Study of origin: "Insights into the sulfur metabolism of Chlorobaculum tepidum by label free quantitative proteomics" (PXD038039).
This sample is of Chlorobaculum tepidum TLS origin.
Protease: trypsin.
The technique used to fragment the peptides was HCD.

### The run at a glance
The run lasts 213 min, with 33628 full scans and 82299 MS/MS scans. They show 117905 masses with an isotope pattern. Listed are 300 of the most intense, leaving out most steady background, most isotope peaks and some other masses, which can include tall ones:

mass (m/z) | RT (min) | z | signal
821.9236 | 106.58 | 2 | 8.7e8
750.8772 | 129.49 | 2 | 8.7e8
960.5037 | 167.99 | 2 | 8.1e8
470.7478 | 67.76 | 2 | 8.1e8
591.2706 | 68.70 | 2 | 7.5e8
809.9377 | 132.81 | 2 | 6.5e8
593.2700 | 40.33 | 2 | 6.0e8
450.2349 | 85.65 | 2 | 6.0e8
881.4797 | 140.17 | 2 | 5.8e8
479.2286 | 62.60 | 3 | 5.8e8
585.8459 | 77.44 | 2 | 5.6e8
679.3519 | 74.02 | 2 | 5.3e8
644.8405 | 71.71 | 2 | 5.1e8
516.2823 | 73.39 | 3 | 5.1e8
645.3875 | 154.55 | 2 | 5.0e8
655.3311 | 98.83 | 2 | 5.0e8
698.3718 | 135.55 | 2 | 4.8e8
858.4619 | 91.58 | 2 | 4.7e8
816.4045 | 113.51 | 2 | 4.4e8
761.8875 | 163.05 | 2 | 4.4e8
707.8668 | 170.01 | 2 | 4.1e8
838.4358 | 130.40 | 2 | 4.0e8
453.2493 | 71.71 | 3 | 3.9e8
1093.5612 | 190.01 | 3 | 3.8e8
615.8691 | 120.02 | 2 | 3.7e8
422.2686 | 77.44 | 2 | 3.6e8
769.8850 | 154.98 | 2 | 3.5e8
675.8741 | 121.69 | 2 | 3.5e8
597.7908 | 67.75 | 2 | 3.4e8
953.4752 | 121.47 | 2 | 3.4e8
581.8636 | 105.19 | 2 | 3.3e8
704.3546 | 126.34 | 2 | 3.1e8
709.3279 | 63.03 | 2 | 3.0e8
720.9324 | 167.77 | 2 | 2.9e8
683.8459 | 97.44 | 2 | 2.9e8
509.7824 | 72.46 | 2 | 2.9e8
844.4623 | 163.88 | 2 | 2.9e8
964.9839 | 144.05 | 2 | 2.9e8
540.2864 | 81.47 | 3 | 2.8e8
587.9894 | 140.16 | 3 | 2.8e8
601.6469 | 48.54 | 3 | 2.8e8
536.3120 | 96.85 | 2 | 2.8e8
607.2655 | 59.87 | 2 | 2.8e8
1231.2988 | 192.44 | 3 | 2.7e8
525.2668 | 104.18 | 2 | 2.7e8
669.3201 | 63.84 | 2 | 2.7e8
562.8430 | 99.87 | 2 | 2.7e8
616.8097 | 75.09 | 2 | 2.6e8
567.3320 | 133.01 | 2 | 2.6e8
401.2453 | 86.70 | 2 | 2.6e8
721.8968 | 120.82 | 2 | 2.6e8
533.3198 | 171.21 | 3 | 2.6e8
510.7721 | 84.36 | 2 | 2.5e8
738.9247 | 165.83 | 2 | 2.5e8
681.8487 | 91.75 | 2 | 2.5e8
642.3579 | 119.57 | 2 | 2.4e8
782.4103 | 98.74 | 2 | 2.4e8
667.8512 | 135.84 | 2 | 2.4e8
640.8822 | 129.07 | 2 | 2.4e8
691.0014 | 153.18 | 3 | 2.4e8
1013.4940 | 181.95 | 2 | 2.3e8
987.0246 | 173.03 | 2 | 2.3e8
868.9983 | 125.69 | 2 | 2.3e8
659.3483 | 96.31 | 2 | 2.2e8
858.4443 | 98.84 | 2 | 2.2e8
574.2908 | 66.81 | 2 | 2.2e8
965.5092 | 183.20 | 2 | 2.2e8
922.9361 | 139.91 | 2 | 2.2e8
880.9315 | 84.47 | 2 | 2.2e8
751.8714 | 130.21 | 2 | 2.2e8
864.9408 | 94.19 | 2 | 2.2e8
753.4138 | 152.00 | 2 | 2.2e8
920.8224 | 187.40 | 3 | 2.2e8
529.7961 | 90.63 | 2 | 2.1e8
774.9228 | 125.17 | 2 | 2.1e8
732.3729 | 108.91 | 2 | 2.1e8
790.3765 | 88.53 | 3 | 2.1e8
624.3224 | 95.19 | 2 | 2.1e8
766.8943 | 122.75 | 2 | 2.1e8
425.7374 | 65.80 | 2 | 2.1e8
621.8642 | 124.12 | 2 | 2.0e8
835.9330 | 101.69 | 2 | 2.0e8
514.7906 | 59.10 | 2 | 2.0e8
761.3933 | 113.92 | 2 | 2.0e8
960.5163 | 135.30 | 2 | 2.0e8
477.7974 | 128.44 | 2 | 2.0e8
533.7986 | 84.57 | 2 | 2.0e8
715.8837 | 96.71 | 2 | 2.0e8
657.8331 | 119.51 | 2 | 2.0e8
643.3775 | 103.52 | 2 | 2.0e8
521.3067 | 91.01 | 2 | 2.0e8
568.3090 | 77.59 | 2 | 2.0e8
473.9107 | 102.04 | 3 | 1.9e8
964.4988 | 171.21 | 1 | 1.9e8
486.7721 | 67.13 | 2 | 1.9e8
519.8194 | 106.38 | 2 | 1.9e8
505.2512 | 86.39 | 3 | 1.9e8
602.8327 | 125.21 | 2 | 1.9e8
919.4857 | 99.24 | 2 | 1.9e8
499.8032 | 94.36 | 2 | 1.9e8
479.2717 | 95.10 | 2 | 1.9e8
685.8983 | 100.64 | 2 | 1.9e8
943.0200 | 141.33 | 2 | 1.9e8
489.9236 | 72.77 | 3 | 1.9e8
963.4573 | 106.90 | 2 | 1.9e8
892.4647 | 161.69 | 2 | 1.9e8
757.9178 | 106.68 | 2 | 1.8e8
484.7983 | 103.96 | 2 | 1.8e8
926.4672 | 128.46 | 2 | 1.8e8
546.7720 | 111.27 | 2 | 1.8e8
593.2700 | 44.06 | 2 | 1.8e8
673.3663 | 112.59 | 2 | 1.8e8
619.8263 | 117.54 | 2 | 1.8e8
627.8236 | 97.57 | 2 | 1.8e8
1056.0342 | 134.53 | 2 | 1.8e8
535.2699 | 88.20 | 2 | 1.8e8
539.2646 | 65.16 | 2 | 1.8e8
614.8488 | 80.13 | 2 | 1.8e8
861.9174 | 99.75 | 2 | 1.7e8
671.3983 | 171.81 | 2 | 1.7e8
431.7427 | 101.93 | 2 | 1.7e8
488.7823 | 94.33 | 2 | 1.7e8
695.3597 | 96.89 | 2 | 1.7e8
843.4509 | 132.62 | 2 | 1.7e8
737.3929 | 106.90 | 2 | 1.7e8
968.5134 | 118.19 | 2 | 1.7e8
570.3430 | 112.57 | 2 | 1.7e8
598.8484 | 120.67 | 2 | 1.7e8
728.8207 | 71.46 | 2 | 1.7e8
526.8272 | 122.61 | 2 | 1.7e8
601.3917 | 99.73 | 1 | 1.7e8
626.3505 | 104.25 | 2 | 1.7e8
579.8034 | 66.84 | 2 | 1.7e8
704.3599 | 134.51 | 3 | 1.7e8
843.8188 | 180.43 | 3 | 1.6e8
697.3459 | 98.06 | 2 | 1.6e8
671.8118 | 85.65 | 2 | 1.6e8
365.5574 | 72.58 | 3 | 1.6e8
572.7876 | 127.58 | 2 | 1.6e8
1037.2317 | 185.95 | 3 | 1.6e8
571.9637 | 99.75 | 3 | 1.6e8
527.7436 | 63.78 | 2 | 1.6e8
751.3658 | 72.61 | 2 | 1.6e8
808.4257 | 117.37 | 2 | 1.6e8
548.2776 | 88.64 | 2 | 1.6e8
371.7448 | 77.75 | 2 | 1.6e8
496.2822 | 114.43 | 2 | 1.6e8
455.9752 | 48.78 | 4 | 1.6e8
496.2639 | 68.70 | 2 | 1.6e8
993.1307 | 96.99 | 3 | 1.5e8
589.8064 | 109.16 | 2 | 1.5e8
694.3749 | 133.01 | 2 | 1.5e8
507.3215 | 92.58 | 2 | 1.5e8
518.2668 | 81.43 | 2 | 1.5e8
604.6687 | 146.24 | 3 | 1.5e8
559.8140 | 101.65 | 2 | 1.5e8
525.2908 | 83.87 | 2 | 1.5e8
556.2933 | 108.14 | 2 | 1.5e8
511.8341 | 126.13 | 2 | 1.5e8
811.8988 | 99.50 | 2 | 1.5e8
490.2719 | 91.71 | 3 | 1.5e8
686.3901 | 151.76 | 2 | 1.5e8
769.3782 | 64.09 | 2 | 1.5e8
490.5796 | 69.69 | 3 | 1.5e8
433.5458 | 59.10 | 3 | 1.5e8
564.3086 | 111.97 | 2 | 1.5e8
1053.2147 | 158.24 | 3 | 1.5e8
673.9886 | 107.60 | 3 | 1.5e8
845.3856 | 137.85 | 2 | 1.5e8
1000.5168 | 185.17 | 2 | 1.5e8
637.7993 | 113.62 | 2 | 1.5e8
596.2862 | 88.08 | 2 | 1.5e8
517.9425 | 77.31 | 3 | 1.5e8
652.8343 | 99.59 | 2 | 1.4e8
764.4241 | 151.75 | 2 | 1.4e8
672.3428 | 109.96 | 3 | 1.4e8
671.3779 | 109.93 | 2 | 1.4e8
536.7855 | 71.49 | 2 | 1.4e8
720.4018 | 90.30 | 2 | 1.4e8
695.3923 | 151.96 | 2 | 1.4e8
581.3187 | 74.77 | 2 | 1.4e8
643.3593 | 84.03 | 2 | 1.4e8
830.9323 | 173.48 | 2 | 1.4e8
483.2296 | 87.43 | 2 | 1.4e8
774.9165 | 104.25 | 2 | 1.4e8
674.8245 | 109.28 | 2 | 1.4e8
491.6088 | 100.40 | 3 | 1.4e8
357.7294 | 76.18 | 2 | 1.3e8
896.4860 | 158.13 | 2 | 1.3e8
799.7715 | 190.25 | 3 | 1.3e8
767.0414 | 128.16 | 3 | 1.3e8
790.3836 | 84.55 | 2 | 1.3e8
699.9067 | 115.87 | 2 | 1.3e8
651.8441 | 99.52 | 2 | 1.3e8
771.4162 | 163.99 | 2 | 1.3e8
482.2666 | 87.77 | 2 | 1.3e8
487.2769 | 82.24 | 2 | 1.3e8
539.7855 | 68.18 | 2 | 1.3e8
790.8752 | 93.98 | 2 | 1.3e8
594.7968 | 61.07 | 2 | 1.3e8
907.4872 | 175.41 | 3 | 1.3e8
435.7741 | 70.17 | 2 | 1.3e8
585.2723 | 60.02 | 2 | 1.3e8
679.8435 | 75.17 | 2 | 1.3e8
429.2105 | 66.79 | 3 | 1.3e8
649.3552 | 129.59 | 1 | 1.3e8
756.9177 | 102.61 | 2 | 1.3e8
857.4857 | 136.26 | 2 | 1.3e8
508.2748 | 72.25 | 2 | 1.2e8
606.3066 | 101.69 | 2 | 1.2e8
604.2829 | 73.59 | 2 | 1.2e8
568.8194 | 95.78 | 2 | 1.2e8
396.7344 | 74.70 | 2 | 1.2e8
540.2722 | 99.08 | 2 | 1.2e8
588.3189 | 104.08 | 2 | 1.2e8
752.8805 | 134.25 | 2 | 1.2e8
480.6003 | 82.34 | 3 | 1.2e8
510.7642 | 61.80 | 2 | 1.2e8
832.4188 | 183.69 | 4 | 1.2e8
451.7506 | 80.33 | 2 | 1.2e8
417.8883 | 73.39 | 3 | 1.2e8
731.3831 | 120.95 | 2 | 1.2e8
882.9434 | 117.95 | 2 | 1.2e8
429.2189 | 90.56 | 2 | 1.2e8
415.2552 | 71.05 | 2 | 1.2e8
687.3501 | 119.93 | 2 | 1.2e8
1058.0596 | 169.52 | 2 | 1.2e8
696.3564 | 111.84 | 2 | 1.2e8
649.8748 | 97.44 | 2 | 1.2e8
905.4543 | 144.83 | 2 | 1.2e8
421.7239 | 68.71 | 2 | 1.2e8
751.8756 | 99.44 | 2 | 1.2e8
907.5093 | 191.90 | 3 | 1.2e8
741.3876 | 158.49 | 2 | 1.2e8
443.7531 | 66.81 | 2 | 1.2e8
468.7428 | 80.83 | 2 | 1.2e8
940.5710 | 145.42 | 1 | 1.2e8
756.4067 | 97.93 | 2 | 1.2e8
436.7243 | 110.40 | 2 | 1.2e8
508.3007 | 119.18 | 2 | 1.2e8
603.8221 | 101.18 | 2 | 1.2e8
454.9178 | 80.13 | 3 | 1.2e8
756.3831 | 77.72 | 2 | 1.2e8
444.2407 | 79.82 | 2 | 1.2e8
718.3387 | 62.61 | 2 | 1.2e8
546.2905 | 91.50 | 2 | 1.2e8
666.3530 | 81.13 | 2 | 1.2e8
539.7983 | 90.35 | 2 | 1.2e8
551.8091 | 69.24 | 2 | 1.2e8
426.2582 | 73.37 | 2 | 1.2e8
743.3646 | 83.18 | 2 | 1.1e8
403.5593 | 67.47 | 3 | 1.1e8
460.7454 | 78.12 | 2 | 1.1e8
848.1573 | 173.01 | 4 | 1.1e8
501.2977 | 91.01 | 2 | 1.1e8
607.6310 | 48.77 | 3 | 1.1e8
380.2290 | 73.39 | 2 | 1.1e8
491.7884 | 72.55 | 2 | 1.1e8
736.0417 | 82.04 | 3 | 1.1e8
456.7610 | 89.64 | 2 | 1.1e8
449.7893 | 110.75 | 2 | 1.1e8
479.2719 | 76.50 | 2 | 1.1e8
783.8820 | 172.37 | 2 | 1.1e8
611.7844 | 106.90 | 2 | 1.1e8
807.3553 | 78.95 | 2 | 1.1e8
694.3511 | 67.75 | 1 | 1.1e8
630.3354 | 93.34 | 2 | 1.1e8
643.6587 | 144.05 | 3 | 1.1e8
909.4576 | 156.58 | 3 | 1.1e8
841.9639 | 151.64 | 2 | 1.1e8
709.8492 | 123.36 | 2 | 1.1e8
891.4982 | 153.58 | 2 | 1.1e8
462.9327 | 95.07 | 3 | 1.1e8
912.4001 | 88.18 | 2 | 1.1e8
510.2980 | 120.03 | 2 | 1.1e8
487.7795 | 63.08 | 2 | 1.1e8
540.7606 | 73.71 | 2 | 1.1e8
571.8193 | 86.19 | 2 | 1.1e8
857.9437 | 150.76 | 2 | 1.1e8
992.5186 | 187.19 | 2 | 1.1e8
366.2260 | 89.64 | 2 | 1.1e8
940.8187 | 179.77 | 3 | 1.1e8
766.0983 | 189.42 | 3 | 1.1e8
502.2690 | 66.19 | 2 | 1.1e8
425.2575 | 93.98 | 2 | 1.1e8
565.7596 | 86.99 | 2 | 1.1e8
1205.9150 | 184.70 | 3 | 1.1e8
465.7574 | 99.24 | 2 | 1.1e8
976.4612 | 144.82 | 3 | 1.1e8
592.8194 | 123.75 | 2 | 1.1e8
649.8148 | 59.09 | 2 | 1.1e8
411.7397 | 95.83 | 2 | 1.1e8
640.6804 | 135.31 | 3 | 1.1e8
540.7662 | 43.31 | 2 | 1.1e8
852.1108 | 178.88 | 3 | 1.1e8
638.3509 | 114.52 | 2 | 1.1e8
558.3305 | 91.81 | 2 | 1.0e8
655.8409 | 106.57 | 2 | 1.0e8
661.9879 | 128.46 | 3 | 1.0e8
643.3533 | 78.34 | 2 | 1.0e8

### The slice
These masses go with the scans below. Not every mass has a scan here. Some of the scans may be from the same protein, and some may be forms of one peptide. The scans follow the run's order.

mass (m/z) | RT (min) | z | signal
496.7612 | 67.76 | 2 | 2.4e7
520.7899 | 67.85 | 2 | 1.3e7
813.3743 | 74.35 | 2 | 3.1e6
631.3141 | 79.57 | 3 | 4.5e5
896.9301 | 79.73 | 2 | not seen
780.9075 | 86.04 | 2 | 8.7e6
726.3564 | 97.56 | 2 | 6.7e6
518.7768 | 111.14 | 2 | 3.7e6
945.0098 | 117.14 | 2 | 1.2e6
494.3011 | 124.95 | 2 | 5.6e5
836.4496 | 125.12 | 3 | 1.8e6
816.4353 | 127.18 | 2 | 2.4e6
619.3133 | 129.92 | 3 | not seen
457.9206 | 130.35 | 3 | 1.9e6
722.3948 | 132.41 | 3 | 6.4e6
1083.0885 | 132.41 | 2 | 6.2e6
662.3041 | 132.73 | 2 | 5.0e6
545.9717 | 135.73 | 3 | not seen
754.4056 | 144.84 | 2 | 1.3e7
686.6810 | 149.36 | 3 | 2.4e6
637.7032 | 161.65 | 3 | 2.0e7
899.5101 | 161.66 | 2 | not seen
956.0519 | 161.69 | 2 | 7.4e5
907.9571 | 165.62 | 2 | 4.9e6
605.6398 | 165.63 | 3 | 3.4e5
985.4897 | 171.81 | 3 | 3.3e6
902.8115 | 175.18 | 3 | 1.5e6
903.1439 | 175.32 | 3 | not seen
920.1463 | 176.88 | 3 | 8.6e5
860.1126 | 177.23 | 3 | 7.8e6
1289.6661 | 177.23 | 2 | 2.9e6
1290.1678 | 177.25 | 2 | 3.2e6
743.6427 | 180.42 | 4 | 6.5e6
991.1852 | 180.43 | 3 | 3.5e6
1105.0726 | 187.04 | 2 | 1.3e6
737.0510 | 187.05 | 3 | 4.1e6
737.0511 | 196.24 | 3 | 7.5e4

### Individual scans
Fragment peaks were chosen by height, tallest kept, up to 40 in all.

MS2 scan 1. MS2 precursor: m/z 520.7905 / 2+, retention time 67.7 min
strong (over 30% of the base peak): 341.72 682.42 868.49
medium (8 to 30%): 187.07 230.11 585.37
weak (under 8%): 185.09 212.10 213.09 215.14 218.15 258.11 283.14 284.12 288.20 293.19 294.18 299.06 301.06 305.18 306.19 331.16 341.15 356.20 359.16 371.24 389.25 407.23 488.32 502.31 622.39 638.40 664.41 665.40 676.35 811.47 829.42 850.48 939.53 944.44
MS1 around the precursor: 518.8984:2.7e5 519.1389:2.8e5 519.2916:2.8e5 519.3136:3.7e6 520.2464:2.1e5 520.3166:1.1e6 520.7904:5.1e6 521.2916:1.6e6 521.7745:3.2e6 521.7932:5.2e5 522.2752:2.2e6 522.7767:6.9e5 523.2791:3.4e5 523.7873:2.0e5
Annotation: 288.20 y2; 389.25 y3; 488.32 y4; 585.37 y5; 293.19 y5^2; 682.42 y6; 341.72 y6^2; 811.47 y7; 868.49 y8; 939.53 y9; 230.11 b3; 359.16 b4; 371.24 y3-H2O; 664.41 y6-H2O; 665.40 y6-NH3; 850.48 y8-H2O; 212.10 b3-H2O; 341.15 b4-H2O; 331.16 a4; 187.07 int. GE; 215.14 int. TI; 258.11 int. AGE; 284.12 int. GEP; 294.18 int. PPV
Candidate: TAGEPPVTIR - near certain

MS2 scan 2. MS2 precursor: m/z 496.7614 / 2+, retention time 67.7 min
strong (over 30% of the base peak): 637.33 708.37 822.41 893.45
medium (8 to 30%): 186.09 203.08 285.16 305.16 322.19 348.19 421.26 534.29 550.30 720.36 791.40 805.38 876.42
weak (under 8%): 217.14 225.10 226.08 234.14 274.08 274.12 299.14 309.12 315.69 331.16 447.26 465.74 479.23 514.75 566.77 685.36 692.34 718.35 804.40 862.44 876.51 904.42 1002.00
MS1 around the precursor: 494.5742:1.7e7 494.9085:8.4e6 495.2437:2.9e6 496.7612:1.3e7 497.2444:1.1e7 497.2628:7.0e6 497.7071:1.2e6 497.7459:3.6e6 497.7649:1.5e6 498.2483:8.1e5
Annotation: 322.19 y2; 421.26 y3; 550.30 y4; 637.33 y5; 708.37 y6; 822.41 y7; 893.45 y8; 285.16 b3; 305.16 y2-NH3; 804.40 y7-H2O; 805.38 y7-NH3; 876.42 y8-NH3; 186.09 int. AN
Candidate: VANASEVFR - near certain
Probably mixed in: MAAWSVNSK (2+), giving 203.08 b2; 234.14 y2; 274.12 b3; 348.19 y3; 447.26 y4; 534.29 y5; 720.36 y6; 791.40 y7; 862.44 y8

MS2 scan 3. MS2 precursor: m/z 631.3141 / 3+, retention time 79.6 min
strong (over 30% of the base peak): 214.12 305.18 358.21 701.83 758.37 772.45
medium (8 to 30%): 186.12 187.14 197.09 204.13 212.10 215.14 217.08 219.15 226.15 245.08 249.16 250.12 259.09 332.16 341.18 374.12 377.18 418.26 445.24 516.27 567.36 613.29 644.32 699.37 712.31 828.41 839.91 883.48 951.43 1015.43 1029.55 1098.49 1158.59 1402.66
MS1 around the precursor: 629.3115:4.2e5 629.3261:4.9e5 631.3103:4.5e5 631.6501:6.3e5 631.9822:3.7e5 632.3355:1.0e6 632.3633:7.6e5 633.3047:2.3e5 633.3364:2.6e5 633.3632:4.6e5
Annotation: 204.13 y2; 305.18 y3; 418.26 y4; 772.45 y7; 1029.55 y9; 1158.59 y10; 644.32 y11^2; 1402.66 y12; 701.83 y12^2; 758.37 y13^2; 839.91 y14^2; 214.12 b2; 377.18 b3; 883.48 y8-NH3; 197.09 b2-NH3; 186.12 a2; 187.14 int. IT-CO; 215.14 int. IT; 217.08 int. DE-CO; 226.15 int. PK; 245.08 int. DE; 259.09 int. EE; 374.12 int. DEE
Candidate: VNYLDEEEQPKEITGK - near certain

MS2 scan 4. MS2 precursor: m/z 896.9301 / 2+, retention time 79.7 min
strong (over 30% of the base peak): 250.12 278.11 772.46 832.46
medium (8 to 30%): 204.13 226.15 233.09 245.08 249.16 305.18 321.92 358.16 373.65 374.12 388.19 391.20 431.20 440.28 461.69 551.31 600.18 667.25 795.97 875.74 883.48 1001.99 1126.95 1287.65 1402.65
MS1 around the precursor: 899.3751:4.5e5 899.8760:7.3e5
Against scan 3, this peptide measures about 99.07 Da lighter. Recurring here: that scan's y2, y3 and y7. Shifted by that mass: scan 3's b3 to 278.11 (b2 here).
Annotation: 204.13 y2; 305.18 y3; 772.46 y7; 1287.65 y11; 278.11 b2; 391.20 b3; 883.48 y8-NH3; 250.12 a2; 226.15 int. PK; 245.08 int. DE; 358.16 int. LDE; 374.12 int. DEE
Candidate: NYLDEEEQPKEITGK - very likely

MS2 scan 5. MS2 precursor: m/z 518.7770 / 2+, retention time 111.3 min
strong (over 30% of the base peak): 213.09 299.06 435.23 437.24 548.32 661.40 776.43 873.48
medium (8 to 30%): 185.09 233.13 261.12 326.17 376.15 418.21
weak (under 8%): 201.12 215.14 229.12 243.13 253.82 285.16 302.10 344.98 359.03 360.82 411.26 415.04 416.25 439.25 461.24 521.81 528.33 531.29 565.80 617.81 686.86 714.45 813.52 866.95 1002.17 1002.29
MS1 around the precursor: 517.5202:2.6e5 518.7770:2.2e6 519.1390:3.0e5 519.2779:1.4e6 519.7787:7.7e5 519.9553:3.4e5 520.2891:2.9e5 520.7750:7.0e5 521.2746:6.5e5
Annotation: 435.23 y3; 548.32 y4; 661.40 y5; 776.43 y6; 873.48 y7; 437.24 y7^2; 261.12 b2; 376.15 b3; 418.21 y3-NH3; 531.29 y4-NH3; 233.13 a2; 185.09 int. PD-CO; 201.12 int. DI-CO; 213.09 int. PD; 229.12 int. DI; 326.17 int. PDI; 439.25 int. PDIL
Candidate: YPDILPYR - near certain

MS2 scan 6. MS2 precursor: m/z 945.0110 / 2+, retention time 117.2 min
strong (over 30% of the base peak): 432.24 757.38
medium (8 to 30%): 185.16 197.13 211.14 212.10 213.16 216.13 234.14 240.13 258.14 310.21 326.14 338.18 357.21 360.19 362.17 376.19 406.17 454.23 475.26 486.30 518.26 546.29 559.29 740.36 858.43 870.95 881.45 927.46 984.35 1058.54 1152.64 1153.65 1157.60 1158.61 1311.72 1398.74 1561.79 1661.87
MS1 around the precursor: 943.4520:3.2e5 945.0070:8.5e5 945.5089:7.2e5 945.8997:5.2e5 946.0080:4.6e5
Annotation: 234.14 y2; 432.24 y4; 546.29 y5; 757.38 y7; 858.43 y8; 1058.54 y10; 1157.60 y11; 258.14 b2; 357.21 b3; 216.13 y2-H2O; 740.36 y7-NH3; 927.46 y9-H2O; 240.13 b2-H2O; 454.23 b4-H2O; 185.16 int. IV-CO; 212.10 int. PN; 213.16 int. IV; 326.14 int. PNN; 362.17 int. VDF; 376.19 int. DFI; 475.26 int. VDFI; 1158.61 y11+i
Candidate: EKVDFIVLSTPNNPTSK - very likely

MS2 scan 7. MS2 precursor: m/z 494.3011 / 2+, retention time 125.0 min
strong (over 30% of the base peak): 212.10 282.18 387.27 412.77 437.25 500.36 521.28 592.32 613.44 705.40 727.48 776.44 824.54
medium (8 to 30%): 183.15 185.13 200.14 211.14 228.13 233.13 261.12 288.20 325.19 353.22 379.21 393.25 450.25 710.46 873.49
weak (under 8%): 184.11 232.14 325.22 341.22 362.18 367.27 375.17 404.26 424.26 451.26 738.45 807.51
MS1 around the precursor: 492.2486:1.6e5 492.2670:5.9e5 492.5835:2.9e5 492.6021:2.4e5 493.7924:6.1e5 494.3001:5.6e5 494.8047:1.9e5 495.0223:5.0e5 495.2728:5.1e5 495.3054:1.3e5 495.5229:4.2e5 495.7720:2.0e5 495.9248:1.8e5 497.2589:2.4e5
Annotation: 288.20 y2; 387.27 y3; 500.36 y4; 613.44 y5; 727.48 y6; 824.54 y7; 412.77 y7^2; 261.12 b2; 375.17 b3; 710.46 y6-NH3; 807.51 y7-NH3; 404.26 y7-NH3^2; 233.13 a2; 325.19 int. PNL; 341.22 int. NLI
Candidate: YPNLIVLR - near certain

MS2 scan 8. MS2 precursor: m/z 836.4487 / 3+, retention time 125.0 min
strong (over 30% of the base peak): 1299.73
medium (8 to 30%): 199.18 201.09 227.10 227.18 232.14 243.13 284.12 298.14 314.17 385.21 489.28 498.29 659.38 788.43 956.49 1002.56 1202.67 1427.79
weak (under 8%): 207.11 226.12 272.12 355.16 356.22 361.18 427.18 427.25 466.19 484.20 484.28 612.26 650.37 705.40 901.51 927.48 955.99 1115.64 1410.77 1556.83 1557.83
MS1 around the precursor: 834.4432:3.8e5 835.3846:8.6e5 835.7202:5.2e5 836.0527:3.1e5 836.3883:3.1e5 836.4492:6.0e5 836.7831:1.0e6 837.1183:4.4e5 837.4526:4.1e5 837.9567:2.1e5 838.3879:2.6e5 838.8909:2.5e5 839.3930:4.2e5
Annotation: 232.14 y2; 361.18 y3; 489.28 y4; 659.38 y6; 788.43 y7; 901.51 y8; 1002.56 y9; 1115.64 y10; 1202.67 y11; 1299.73 y12; 650.37 y12^2; 1427.79 y13; 1556.83 y14; 927.48 y17^2; 955.99 y18^2; 227.18 b2; 356.22 b3; 427.25 b4; 498.29 b5; 1410.77 y13-NH3; 705.40 y13-H2O^2; 199.18 a2; 201.09 int. EA; 226.12 int. QP; 227.10 int. PE; 243.13 int. LE; 272.12 int. EAA; 284.12 int. GPE; 298.14 int. PEA; 314.17 int. LEA; 355.16 int. EQP; 385.21 int. LEAA; 427.18 int. PEAE; 956.49 y18^2+i; 1557.83 y14+i
Candidate: LLEAAVGPEAEQPSITIEAVKEGR - near certain

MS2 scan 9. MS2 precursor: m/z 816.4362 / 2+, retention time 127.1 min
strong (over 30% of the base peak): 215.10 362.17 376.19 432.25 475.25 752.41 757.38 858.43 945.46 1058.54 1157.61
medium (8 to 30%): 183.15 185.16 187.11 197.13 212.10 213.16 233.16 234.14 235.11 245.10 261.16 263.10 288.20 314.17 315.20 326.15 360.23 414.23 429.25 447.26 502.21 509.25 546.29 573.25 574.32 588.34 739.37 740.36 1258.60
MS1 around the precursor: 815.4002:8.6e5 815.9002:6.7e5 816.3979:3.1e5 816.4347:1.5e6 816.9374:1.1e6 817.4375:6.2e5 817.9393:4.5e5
Compared with scan 6, this peptide measures about 257.15 Da lighter. Recurring here: scan 6's y2, y4, y5, y7, y8, y10 and y11.
Annotation: 234.14 y2; 432.25 y4; 546.29 y5; 757.38 y7; 858.43 y8; 945.46 y9; 1058.54 y10; 1157.61 y11; 215.10 b2; 362.17 b3; 475.25 b4; 574.32 b5; 414.23 y4-H2O; 739.37 y7-H2O; 740.36 y7-NH3; 187.11 a2; 447.26 a4; 185.16 int. IV-CO; 212.10 int. PN; 213.16 int. IV; 233.16 int. FI-CO; 235.11 int. DF-CO; 261.16 int. FI; 263.10 int. DF; 326.15 int. PNN; 360.23 int. FIV; 376.19 int. DFI
Candidate: VDFIVLSTPNNPTSK - near certain

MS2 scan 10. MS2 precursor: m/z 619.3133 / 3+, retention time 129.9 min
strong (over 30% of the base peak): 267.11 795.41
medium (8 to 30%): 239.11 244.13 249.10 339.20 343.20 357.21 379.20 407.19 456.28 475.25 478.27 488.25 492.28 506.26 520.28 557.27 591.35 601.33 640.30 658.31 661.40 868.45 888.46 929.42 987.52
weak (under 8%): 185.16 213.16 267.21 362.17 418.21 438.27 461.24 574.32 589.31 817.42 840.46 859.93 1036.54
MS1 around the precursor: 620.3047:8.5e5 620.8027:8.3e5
Annotation: 661.40 y5; 1036.54 y8; 795.41 y12^2; 859.93 y13^2; 267.11 b2; 418.21 y3-NH3; 249.10 b2-H2O; 239.11 a2
Candidate: HEPWNRYPDILPYR - very likely

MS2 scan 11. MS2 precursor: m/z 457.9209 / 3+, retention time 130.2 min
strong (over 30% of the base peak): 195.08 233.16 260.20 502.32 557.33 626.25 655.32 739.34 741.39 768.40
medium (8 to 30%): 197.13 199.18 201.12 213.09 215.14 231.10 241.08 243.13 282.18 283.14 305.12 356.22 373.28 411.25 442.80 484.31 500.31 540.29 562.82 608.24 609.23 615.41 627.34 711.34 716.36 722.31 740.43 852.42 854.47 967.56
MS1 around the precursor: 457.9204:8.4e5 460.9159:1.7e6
Annotation: 260.20 y2; 373.28 y3; 502.32 y4; 615.41 y5; 442.80 y7^2; 500.31 y8^2; 557.33 y9^2; 484.31 y4-H2O; 241.08 b2-H2O; 626.25 b5-H2O; 739.34 b6-H2O; 852.42 b7-H2O; 231.10 a2; 356.22 int. LLE
Candidate: EENDRLLELLK - near certain

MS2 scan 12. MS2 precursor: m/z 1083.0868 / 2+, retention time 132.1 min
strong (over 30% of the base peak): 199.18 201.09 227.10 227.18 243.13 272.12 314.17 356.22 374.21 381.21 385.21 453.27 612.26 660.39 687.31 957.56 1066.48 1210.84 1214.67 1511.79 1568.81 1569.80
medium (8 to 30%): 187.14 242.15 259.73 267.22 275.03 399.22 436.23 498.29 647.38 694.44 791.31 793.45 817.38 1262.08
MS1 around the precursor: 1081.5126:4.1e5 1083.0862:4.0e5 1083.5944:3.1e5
Compared with scan 8, the neutral mass is about 342.17 Da lighter. Shared peaks include that scan's b2, b3 and b5. Shifted by that mass: that scan's y9 to 660.39 (y6 here), y12 to 957.56 (y9 here), y14 to 1214.67 (y11 here).
Annotation: 660.39 y6; 957.56 y9; 1214.67 y11; 1511.79 y14; 1568.81 y15; 227.18 b2; 356.22 b3; 498.29 b5; 199.18 a2; 242.15 int. AAV; 272.12 int. EAA; 314.17 int. LEA; 385.21 int. LEAA; 399.22 int. PSIT; 1569.80 y15+i
Candidate: LLEAAVGPEAEQPSITIEAVK - very likely

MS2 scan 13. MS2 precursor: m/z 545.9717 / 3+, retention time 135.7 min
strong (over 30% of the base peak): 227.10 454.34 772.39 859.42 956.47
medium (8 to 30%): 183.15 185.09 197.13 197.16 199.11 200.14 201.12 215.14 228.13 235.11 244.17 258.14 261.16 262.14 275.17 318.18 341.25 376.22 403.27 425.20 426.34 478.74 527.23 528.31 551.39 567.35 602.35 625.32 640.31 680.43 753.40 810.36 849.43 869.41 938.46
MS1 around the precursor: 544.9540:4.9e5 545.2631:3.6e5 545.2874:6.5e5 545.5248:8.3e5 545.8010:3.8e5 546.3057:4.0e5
Annotation: 262.14 y2; 425.20 y3; 625.32 y5; 772.39 y6; 859.42 y7; 956.47 y8; 478.74 y8^2; 341.25 b3; 454.34 b4; 551.39 b5; 680.43 b6; 938.46 y8-H2O; 426.34 a4; 185.09 int. PS; 199.11 int. PE-CO; 201.12 int. SL; 227.10 int. PE; 235.11 int. SF
Candidate: KVLIPEPSFSLYDK - near certain

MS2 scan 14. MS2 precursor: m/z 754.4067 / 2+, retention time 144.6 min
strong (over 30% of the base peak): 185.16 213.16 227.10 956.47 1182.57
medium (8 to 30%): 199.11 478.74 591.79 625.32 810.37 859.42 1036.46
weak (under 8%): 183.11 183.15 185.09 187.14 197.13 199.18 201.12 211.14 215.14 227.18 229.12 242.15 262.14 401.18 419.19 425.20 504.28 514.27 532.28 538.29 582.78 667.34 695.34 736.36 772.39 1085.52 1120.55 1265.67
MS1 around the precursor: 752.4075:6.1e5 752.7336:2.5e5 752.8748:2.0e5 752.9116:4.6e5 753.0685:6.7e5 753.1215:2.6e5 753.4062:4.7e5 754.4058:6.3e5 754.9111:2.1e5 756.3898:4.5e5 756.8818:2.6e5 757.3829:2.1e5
Against scan 13, this peptide measures about 128.09 Da lighter. The peaks in common include scan 13's y2, y3, y5, y6, y7, y8 and y8^2. Moved by the same mass: scan 13's b3 to 213.16 (b2 here).
Annotation: 262.14 y2; 425.20 y3; 538.29 y4; 625.32 y5; 772.39 y6; 859.42 y7; 956.47 y8; 478.74 y8^2; 1085.52 y9; 1182.57 y10; 591.79 y10^2; 213.16 b2; 582.78 y10-H2O^2; 185.16 a2; 183.11 int. SL-H2O; 183.15 int. IP-CO; 185.09 int. PS; 199.11 int. PE-CO; 199.18 int. LI-CO; 201.12 int. SL; 211.14 int. IP; 227.10 int. PE; 227.18 int. LI; 419.19 int. PSFS; 532.28 int. PSFSL; 695.34 int. PSFSLY
Candidate: VLIPEPSFSLYDK - near certain

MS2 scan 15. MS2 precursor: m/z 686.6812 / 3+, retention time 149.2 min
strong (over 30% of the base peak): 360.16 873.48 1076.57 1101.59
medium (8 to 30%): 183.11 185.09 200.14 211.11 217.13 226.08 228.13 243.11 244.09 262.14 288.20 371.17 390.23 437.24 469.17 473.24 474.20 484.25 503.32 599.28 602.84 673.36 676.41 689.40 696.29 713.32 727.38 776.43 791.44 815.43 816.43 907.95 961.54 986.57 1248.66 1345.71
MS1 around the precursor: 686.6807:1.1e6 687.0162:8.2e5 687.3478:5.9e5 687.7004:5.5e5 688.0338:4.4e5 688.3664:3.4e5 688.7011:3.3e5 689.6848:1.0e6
Annotation: 262.14 y2; 390.23 y3; 503.32 y4; 689.40 y5; 776.43 y6; 873.48 y7; 437.24 y7^2; 986.57 y8; 1101.59 y9; 1248.66 y10; 1345.71 y11; 673.36 y11^2; 228.13 b2; 599.28 b5; 713.32 b6; 211.11 b2-NH3; 696.29 b6-NH3; 200.14 a2; 185.09 int. PS; 226.08 int. NE-H2O; 243.11 int. NQ; 244.09 int. NE; 360.16 int. PFD; 371.17 int. PSW; 473.24 int. PFDL; 474.20 int. NPFD; 484.25 int. LPSW; 727.38 int. PSWLKD
Candidate: LNQNENPFDLPSWLKDK - near certain

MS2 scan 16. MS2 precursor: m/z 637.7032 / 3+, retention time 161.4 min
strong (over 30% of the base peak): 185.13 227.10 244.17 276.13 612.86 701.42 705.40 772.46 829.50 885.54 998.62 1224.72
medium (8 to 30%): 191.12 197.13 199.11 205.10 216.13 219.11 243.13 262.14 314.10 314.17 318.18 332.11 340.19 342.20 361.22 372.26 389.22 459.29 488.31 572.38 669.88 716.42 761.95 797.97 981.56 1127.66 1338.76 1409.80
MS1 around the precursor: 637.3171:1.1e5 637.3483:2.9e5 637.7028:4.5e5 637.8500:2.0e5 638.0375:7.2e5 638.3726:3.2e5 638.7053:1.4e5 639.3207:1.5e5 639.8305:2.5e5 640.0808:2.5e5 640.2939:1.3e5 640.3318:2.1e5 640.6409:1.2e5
Annotation: 244.17 y2; 372.26 y3; 459.29 y4; 572.38 y5; 701.42 y6; 772.46 y7; 885.54 y8; 998.62 y9; 1127.66 y10; 1224.72 y11; 612.86 y11^2; 1338.76 y12; 669.88 y12^2; 1409.80 y13; 705.40 y13^2; 761.95 y14^2; 318.18 b3; 389.22 b4; 361.22 a4; 185.13 int. AI; 191.12 int. FA-CO; 199.11 int. PE-CO; 205.10 int. GF; 216.13 int. SK; 219.11 int. FA; 227.10 int. PE; 243.13 int. EL; 276.13 int. GFA; 314.17 int. LAE; 340.19 int. PEL
Candidate: IGFAIANPELLAEISKPK - near certain

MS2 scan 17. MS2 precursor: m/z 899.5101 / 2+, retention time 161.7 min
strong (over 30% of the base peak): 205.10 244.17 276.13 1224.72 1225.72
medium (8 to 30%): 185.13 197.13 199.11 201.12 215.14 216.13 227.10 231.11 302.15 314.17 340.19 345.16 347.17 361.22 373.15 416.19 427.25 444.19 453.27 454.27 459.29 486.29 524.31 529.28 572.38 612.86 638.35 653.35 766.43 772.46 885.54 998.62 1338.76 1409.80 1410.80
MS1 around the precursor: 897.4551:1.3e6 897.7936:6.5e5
Against scan 16, this peptide measures about 113.08 Da lighter. The peaks in common include scan 16's y5, y7, y8, y9, y11, y11^2, y12 and y13. Shifted by that mass: that scan's b3 to 205.10 (b2 here), b4 to 276.13 (b3 here).
Annotation: 244.17 y2; 459.29 y4; 572.38 y5; 772.46 y7; 885.54 y8; 998.62 y9; 1224.72 y11; 612.86 y11^2; 1338.76 y12; 1409.80 y13; 205.10 b2; 276.13 b3; 185.13 int. AI; 199.11 int. PE-CO; 201.12 int. IS; 216.13 int. SK; 227.10 int. PE; 314.17 int. LAE; 340.19 int. PEL; 427.25 int. ELLA; 453.27 int. PELL; 524.31 int. PELLA; 653.35 int. PELLAE; 1225.72 y11+i; 1410.80 y13+i
Candidate: GFAIANPELLAEISKPK - near certain

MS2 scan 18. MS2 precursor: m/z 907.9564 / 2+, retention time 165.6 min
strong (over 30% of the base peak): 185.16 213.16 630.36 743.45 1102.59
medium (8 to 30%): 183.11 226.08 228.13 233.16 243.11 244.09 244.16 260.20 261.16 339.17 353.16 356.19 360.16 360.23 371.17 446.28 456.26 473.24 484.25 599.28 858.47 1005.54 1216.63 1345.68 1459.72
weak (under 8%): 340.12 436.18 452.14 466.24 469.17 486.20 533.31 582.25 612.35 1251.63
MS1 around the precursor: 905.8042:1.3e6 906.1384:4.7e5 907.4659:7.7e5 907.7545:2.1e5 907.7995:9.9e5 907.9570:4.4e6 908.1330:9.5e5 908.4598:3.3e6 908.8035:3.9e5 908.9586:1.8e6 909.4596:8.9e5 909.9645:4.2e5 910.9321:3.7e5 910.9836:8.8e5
Relative to scan 15, this peptide measures about 243.12 Da lighter. The peaks in common include scan 15's b2 and b5. Shifted by that mass: that scan's y4 to 260.20 (y2 here), y5 to 446.28 (y3 here), y6 to 533.31 (y4 here), y7 to 630.36 (y5 here), y8 to 743.45 (y6 here).
Annotation: 260.20 y2; 446.28 y3; 533.31 y4; 630.36 y5; 743.45 y6; 858.47 y7; 1005.54 y8; 1102.59 y9; 1216.63 y10; 1345.68 y11; 1459.72 y12; 228.13 b2; 356.19 b3; 599.28 b5; 612.35 y5-H2O; 339.17 b3-NH3; 582.25 b5-NH3; 226.08 int. NE-H2O; 243.11 int. NQ; 244.09 int. NE; 353.16 int. PSW-H2O; 360.16 int. PFD; 371.17 int. PSW; 473.24 int. PFDL; 484.25 int. LPSW; 486.20 int. NQNE
Candidate: LNQNENPFDLPSWLK - near certain

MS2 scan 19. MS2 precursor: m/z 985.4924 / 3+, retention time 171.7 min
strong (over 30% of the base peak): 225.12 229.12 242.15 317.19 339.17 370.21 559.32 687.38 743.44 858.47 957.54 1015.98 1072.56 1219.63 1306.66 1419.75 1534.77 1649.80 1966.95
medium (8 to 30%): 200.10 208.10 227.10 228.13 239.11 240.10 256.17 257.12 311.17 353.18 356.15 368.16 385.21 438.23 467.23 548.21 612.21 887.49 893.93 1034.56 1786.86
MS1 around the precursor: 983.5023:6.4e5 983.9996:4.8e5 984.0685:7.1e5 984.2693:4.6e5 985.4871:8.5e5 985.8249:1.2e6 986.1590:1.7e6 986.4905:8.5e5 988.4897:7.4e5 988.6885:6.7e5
Annotation: 317.19 y3; 559.32 y5; 743.44 y7; 858.47 y8; 957.54 y9; 1072.56 y10; 1219.63 y11; 1306.66 y12; 1419.75 y13; 1534.77 y14; 1649.80 y15; 1786.86 y16; 893.93 y16^2; 1015.98 y18^2; 242.15 b2; 370.21 b3; 1966.95 y18-CH4SO; 225.12 b2-NH3; 353.18 b3-NH3; 200.10 int. QA; 228.13 int. AGV; 229.12 int. VE; 256.17 int. GVV; 257.12 int. QQ; 385.21 int. GVVE; 612.21 int. PM[+15.9949]HDD
Candidate: LQQAGVVEVPM[+15.9949]HDDLSFDVDAIIEAAR - near certain

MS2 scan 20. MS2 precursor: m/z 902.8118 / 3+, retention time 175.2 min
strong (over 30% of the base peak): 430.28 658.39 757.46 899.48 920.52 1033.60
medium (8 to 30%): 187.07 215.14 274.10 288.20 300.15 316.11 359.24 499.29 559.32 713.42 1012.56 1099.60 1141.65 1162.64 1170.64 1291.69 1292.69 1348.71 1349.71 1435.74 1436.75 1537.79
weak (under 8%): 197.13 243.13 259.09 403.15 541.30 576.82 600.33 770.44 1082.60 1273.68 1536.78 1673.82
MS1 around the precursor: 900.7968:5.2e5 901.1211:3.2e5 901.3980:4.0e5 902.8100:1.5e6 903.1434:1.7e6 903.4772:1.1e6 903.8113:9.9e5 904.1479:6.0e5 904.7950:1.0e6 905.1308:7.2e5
Annotation: 288.20 y2; 359.24 y3; 430.28 y4; 559.32 y5; 658.39 y6; 757.46 y7; 920.52 y8; 1033.60 y9; 1162.64 y10; 1291.69 y11; 1348.71 y12; 1435.74 y13; 1536.78 y14; 499.29 b5; 600.33 b6; 713.42 b7; 770.44 b8; 899.48 b9; 1012.56 b10; 1099.60 b11; 1170.64 b12; 1673.82 b17; 1273.68 y11-H2O; 576.82 b12-H2O^2; 187.07 int. GE; 197.13 int. TI-H2O; 215.14 int. TI; 243.13 int. EL; 259.09 int. EE; 274.10 int. SGE; 300.15 int. IGE; 316.11 int. GEE; 403.15 int. SGEE; 1292.69 y11+i; 1349.71 y12+i; 1436.75 y13+i; 1537.79 y14+i
Candidate: KAIGETIGELSATSGEEIYVVEAAIR - near certain

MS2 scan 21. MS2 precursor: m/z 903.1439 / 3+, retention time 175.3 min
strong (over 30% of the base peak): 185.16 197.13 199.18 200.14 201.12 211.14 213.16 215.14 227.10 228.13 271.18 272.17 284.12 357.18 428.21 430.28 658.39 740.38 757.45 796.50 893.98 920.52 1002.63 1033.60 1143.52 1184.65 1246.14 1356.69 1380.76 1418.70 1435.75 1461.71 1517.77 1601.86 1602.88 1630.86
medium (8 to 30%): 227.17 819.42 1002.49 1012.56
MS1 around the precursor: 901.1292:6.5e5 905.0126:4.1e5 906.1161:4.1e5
Annotation: 430.28 y4; 658.39 y6; 757.45 y7; 920.52 y8; 1033.60 y9; 1435.75 y13; 200.14 b2; 1012.56 b10; 271.18 y2-NH3; 1418.70 y13-NH3
Candidate: KAIGETIGELSATSGEEIYVVEAAIR with an M+1 precursor - very likely

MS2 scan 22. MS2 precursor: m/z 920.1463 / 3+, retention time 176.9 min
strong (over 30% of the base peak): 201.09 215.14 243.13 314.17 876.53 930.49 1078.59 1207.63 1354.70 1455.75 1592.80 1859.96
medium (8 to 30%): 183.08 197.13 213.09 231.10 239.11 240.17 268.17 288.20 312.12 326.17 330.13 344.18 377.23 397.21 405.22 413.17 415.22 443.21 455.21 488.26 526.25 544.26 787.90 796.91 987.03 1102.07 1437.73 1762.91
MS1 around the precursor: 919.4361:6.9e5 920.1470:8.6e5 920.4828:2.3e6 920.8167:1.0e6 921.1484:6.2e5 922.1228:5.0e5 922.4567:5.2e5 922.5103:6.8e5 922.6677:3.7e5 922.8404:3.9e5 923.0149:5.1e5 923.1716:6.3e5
Annotation: 288.20 y2; 876.53 y7; 1078.59 y9; 1207.63 y10; 1354.70 y11; 1455.75 y12; 1592.80 y13; 796.91 y13^2; 1762.91 y15; 1859.96 y16; 930.49 y16^2; 987.03 y17^2; 1102.07 y19^2; 243.13 b2; 314.17 b3; 443.21 b4; 1437.73 y12-H2O; 787.90 y13-H2O^2; 215.14 a2; 415.22 a4; 183.08 int. EA-H2O; 201.09 int. EA; 213.09 int. TE-H2O; 231.10 int. TE; 239.11 int. HT; 268.17 int. IPG; 312.12 int. EAE-H2O; 326.17 int. ELT-H2O; 330.13 int. EAE; 344.18 int. ELT; 397.21 int. EIPG; 405.22 int. PGIH
Candidate: IEAELTEIPGIHTFESDTNFLIIR - near certain

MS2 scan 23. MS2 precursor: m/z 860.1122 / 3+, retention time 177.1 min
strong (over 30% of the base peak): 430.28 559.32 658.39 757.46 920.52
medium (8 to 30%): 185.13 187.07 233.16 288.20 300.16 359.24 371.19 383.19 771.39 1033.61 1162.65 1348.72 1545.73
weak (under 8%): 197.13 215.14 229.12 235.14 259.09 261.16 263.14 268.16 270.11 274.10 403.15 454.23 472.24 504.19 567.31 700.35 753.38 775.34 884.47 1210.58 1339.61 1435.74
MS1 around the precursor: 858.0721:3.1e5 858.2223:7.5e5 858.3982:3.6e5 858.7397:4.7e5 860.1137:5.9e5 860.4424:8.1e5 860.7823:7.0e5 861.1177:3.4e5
Against scan 20, this peptide measures about 128.10 Da lighter. Shared peaks include that scan's y5, y6, y7, y8, y9, y10, y12 and y13. Moved by the same mass: that scan's b5 to 371.19 (b4 here), b6 to 472.24 (b5 here), b9 to 771.39 (b8 here), b10 to 884.47 (b9 here), b17 to 1545.73 (b16 here).
Annotation: 288.20 y2; 359.24 y3; 430.28 y4; 559.32 y5; 658.39 y6; 757.46 y7; 920.52 y8; 1033.61 y9; 1162.65 y10; 1348.72 y12; 1435.74 y13; 185.13 b2; 371.19 b4; 472.24 b5; 771.39 b8; 884.47 b9; 1545.73 b16; 454.23 b5-H2O; 567.31 b6-H2O; 753.38 b8-H2O; 187.07 int. GE; 197.13 int. TI-H2O; 215.14 int. TI; 229.12 int. VE; 235.14 int. YV-CO; 259.09 int. EE; 263.14 int. YV; 274.10 int. SGE; 300.16 int. IGE; 403.15 int. SGEE
Candidate: AIGETIGELSATSGEEIYVVEAAIR - near certain

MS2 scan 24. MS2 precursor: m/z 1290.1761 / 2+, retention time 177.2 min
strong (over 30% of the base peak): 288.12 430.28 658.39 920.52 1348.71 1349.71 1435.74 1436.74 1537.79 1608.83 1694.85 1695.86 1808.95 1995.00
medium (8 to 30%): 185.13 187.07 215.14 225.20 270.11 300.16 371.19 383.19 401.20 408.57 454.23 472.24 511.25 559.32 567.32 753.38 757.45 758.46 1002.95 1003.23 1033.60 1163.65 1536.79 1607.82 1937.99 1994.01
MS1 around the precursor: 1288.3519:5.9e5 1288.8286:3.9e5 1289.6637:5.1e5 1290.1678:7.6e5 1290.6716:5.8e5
Annotation: 430.28 y4; 559.32 y5; 658.39 y6; 757.45 y7; 920.52 y8; 1033.60 y9; 1348.71 y12; 1435.74 y13; 1536.79 y14; 1607.82 y15; 1694.85 y16; 1994.01 y19; 185.13 b2; 371.19 b4; 472.24 b5; 454.23 b5-H2O; 567.32 b6-H2O; 753.38 b8-H2O; 270.11 int. GET-H2O; 288.12 int. GET; 300.16 int. IGE; 401.20 int. IGET; 758.46 y7+i; 1349.71 y12+i; 1436.74 y13+i; 1537.79 y14+i; 1608.83 y15+i; 1695.86 y16+i; 1995.00 y19+i
Candidate: AIGETIGELSATSGEEIYVVEAAIR with an M+1 precursor - very likely

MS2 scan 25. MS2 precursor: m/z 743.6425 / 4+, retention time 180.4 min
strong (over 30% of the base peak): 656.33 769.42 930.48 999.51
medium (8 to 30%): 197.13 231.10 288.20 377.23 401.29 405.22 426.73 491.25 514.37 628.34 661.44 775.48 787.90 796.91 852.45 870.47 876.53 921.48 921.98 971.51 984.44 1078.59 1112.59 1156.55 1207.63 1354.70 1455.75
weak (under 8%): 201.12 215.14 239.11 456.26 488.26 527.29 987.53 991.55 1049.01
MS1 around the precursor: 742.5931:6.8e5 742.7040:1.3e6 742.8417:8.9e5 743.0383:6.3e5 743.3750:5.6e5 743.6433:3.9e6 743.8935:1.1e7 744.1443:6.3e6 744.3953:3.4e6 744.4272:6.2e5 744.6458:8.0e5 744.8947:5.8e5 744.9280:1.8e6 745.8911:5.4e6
Against scan 22, this peptide measures about 213.12 Da heavier. Recurring here: that scan's y2, y7, y9, y10, y11, y12, y13^2 and y16^2. Shifted by that mass: scan 22's b2 to 456.26 (b4 here), b3 to 527.29 (b5 here), b4 to 656.33 (b6 here).
Annotation: 288.20 y2; 401.29 y3; 514.37 y4; 661.44 y5; 775.48 y6; 876.53 y7; 991.55 y8; 1078.59 y9; 1207.63 y10; 1354.70 y11; 1455.75 y12; 796.91 y13^2; 930.48 y16^2; 456.26 b4; 527.29 b5; 656.33 b6; 769.42 b7; 870.47 b8; 999.51 b9; 1112.59 b10; 787.90 y13-H2O^2; 921.48 y16-H2O^2; 921.98 y16-NH3^2; 852.45 b8-H2O; 426.73 b8-H2O^2; 491.25 b9-H2O^2; 628.34 a6; 971.51 a9; 197.13 int. LT-H2O; 215.14 int. LT; 231.10 int. TE; 239.11 int. HT; 405.22 int. PGIH
Candidate: GRIEAELTEIPGIHTFESDTNFLIIR - near certain

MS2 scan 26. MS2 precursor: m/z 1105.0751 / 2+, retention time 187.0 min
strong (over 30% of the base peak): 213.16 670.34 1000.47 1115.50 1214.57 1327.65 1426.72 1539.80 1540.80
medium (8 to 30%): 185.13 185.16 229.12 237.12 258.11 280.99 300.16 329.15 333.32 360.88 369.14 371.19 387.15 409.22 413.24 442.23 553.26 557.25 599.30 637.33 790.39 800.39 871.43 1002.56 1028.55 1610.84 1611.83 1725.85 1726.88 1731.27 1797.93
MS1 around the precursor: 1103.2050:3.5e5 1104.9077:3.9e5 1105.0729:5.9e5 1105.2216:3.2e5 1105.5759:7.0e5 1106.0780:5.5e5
Annotation: 409.22 y3; 637.33 y5; 800.39 y6; 871.43 y7; 1000.47 y8; 1115.50 y9; 1214.57 y10; 1327.65 y11; 1426.72 y12; 1539.80 y13; 1610.84 y14; 213.16 b2; 413.24 b4; 599.30 b6; 670.34 b7; 185.16 a2; 185.13 int. AI; 229.12 int. VE; 258.11 int. AAD; 300.16 int. VEA; 329.15 int. AADA; 371.19 int. VEAA; 387.15 int. EAAD; 1540.80 y13+i; 1611.83 y14+i
Candidate: IVEAADAIVLVDEAYVEFSR - near certain

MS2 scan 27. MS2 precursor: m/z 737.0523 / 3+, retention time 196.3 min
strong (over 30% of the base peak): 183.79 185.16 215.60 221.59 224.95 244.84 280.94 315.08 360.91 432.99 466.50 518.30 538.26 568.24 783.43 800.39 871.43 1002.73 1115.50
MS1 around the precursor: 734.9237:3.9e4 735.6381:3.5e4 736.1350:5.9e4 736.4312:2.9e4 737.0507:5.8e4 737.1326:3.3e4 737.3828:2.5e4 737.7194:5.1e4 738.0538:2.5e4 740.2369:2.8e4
Same neutral mass as scan 26, in a different charge state, but 9 min later. The peaks in common include that scan's y6, y7 and y9.
Annotation: 538.26 y4; 800.39 y6; 871.43 y7; 1115.50 y9; 783.43 b8; 185.16 a2
Candidate: IVEAADAIVLVDEAYVEFSR - very likely

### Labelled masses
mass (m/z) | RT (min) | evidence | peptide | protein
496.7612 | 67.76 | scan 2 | VANASEVFR | hisC
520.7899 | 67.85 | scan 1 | TAGEPPVTIR | rimP
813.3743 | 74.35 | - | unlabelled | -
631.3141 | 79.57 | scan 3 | VNYLDEEEQPKEITGK | rimP
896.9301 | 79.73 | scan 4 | NYLDEEEQPKEITGK | rimP
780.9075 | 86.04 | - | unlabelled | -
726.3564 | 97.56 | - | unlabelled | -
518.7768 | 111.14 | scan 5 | YPDILPYR | hisC
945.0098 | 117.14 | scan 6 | EKVDFIVLSTPNNPTSK | hisC
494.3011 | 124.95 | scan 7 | YPNLIVLR | hisC
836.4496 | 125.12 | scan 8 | LLEAAVGPEAEQPSITIEAVKEGR | rimP
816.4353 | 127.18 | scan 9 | VDFIVLSTPNNPTSK | hisC
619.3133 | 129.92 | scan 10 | HEPWNRYPDILPYR | hisC
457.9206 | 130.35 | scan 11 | EENDRLLELLK | hisC
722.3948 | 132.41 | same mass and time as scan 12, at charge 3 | LLEAAVGPEAEQPSITIEAVK | rimP
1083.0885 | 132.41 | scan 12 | LLEAAVGPEAEQPSITIEAVK | rimP
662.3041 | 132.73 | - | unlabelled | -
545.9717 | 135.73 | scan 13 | KVLIPEPSFSLYDK | hisC
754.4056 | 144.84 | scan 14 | VLIPEPSFSLYDK | hisC
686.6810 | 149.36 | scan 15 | LNQNENPFDLPSWLKDK | hisC
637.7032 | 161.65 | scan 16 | IGFAIANPELLAEISKPK | hisC
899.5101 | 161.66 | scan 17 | GFAIANPELLAEISKPK | hisC
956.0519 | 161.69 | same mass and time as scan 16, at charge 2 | IGFAIANPELLAEISKPK | hisC
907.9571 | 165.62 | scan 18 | LNQNENPFDLPSWLK | hisC
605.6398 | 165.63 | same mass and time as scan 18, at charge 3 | LNQNENPFDLPSWLK | hisC
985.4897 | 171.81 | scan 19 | LQQAGVVEVPM[+15.9949]HDDLSFDVDAIIEAAR | hisC
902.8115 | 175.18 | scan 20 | KAIGETIGELSATSGEEIYVVEAAIR | rimP
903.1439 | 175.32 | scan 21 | KAIGETIGELSATSGEEIYVVEAAIR with an M+1 precursor | rimP
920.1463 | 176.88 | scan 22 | IEAELTEIPGIHTFESDTNFLIIR | hisC
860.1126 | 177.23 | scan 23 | AIGETIGELSATSGEEIYVVEAAIR | rimP
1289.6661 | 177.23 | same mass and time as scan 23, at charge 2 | AIGETIGELSATSGEEIYVVEAAIR | rimP
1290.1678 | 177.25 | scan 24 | AIGETIGELSATSGEEIYVVEAAIR with an M+1 precursor | rimP
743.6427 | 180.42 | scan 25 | GRIEAELTEIPGIHTFESDTNFLIIR | hisC
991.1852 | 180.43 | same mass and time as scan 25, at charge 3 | GRIEAELTEIPGIHTFESDTNFLIIR | hisC
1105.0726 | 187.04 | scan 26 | IVEAADAIVLVDEAYVEFSR | hisC
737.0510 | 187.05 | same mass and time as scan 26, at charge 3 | IVEAADAIVLVDEAYVEFSR | hisC
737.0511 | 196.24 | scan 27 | IVEAADAIVLVDEAYVEFSR | hisC

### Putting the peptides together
- Scans 1, 3, 4, 8, 12, 20, 21, 23 and 24: 7 peptides of Ribosome maturation factor RimP (rimP, Q8KFT3). These scans cover residues 8-33, 108-147 and 151-160 of its 173 residues.
- Scans 2, 5, 6, 7, 9, 10, 11, 13, 14, 15, 16, 17, 18, 19, 22, 25, 26 and 27: 17 peptides of Histidinol-phosphate aminotransferase (hisC, Q8KD01). These scans cover residues 24-40, 47-60, 99-112, 116-142, 144-160, 170-189, 200-207, 220-237, 272-306 and 336-346 of its 348 residues.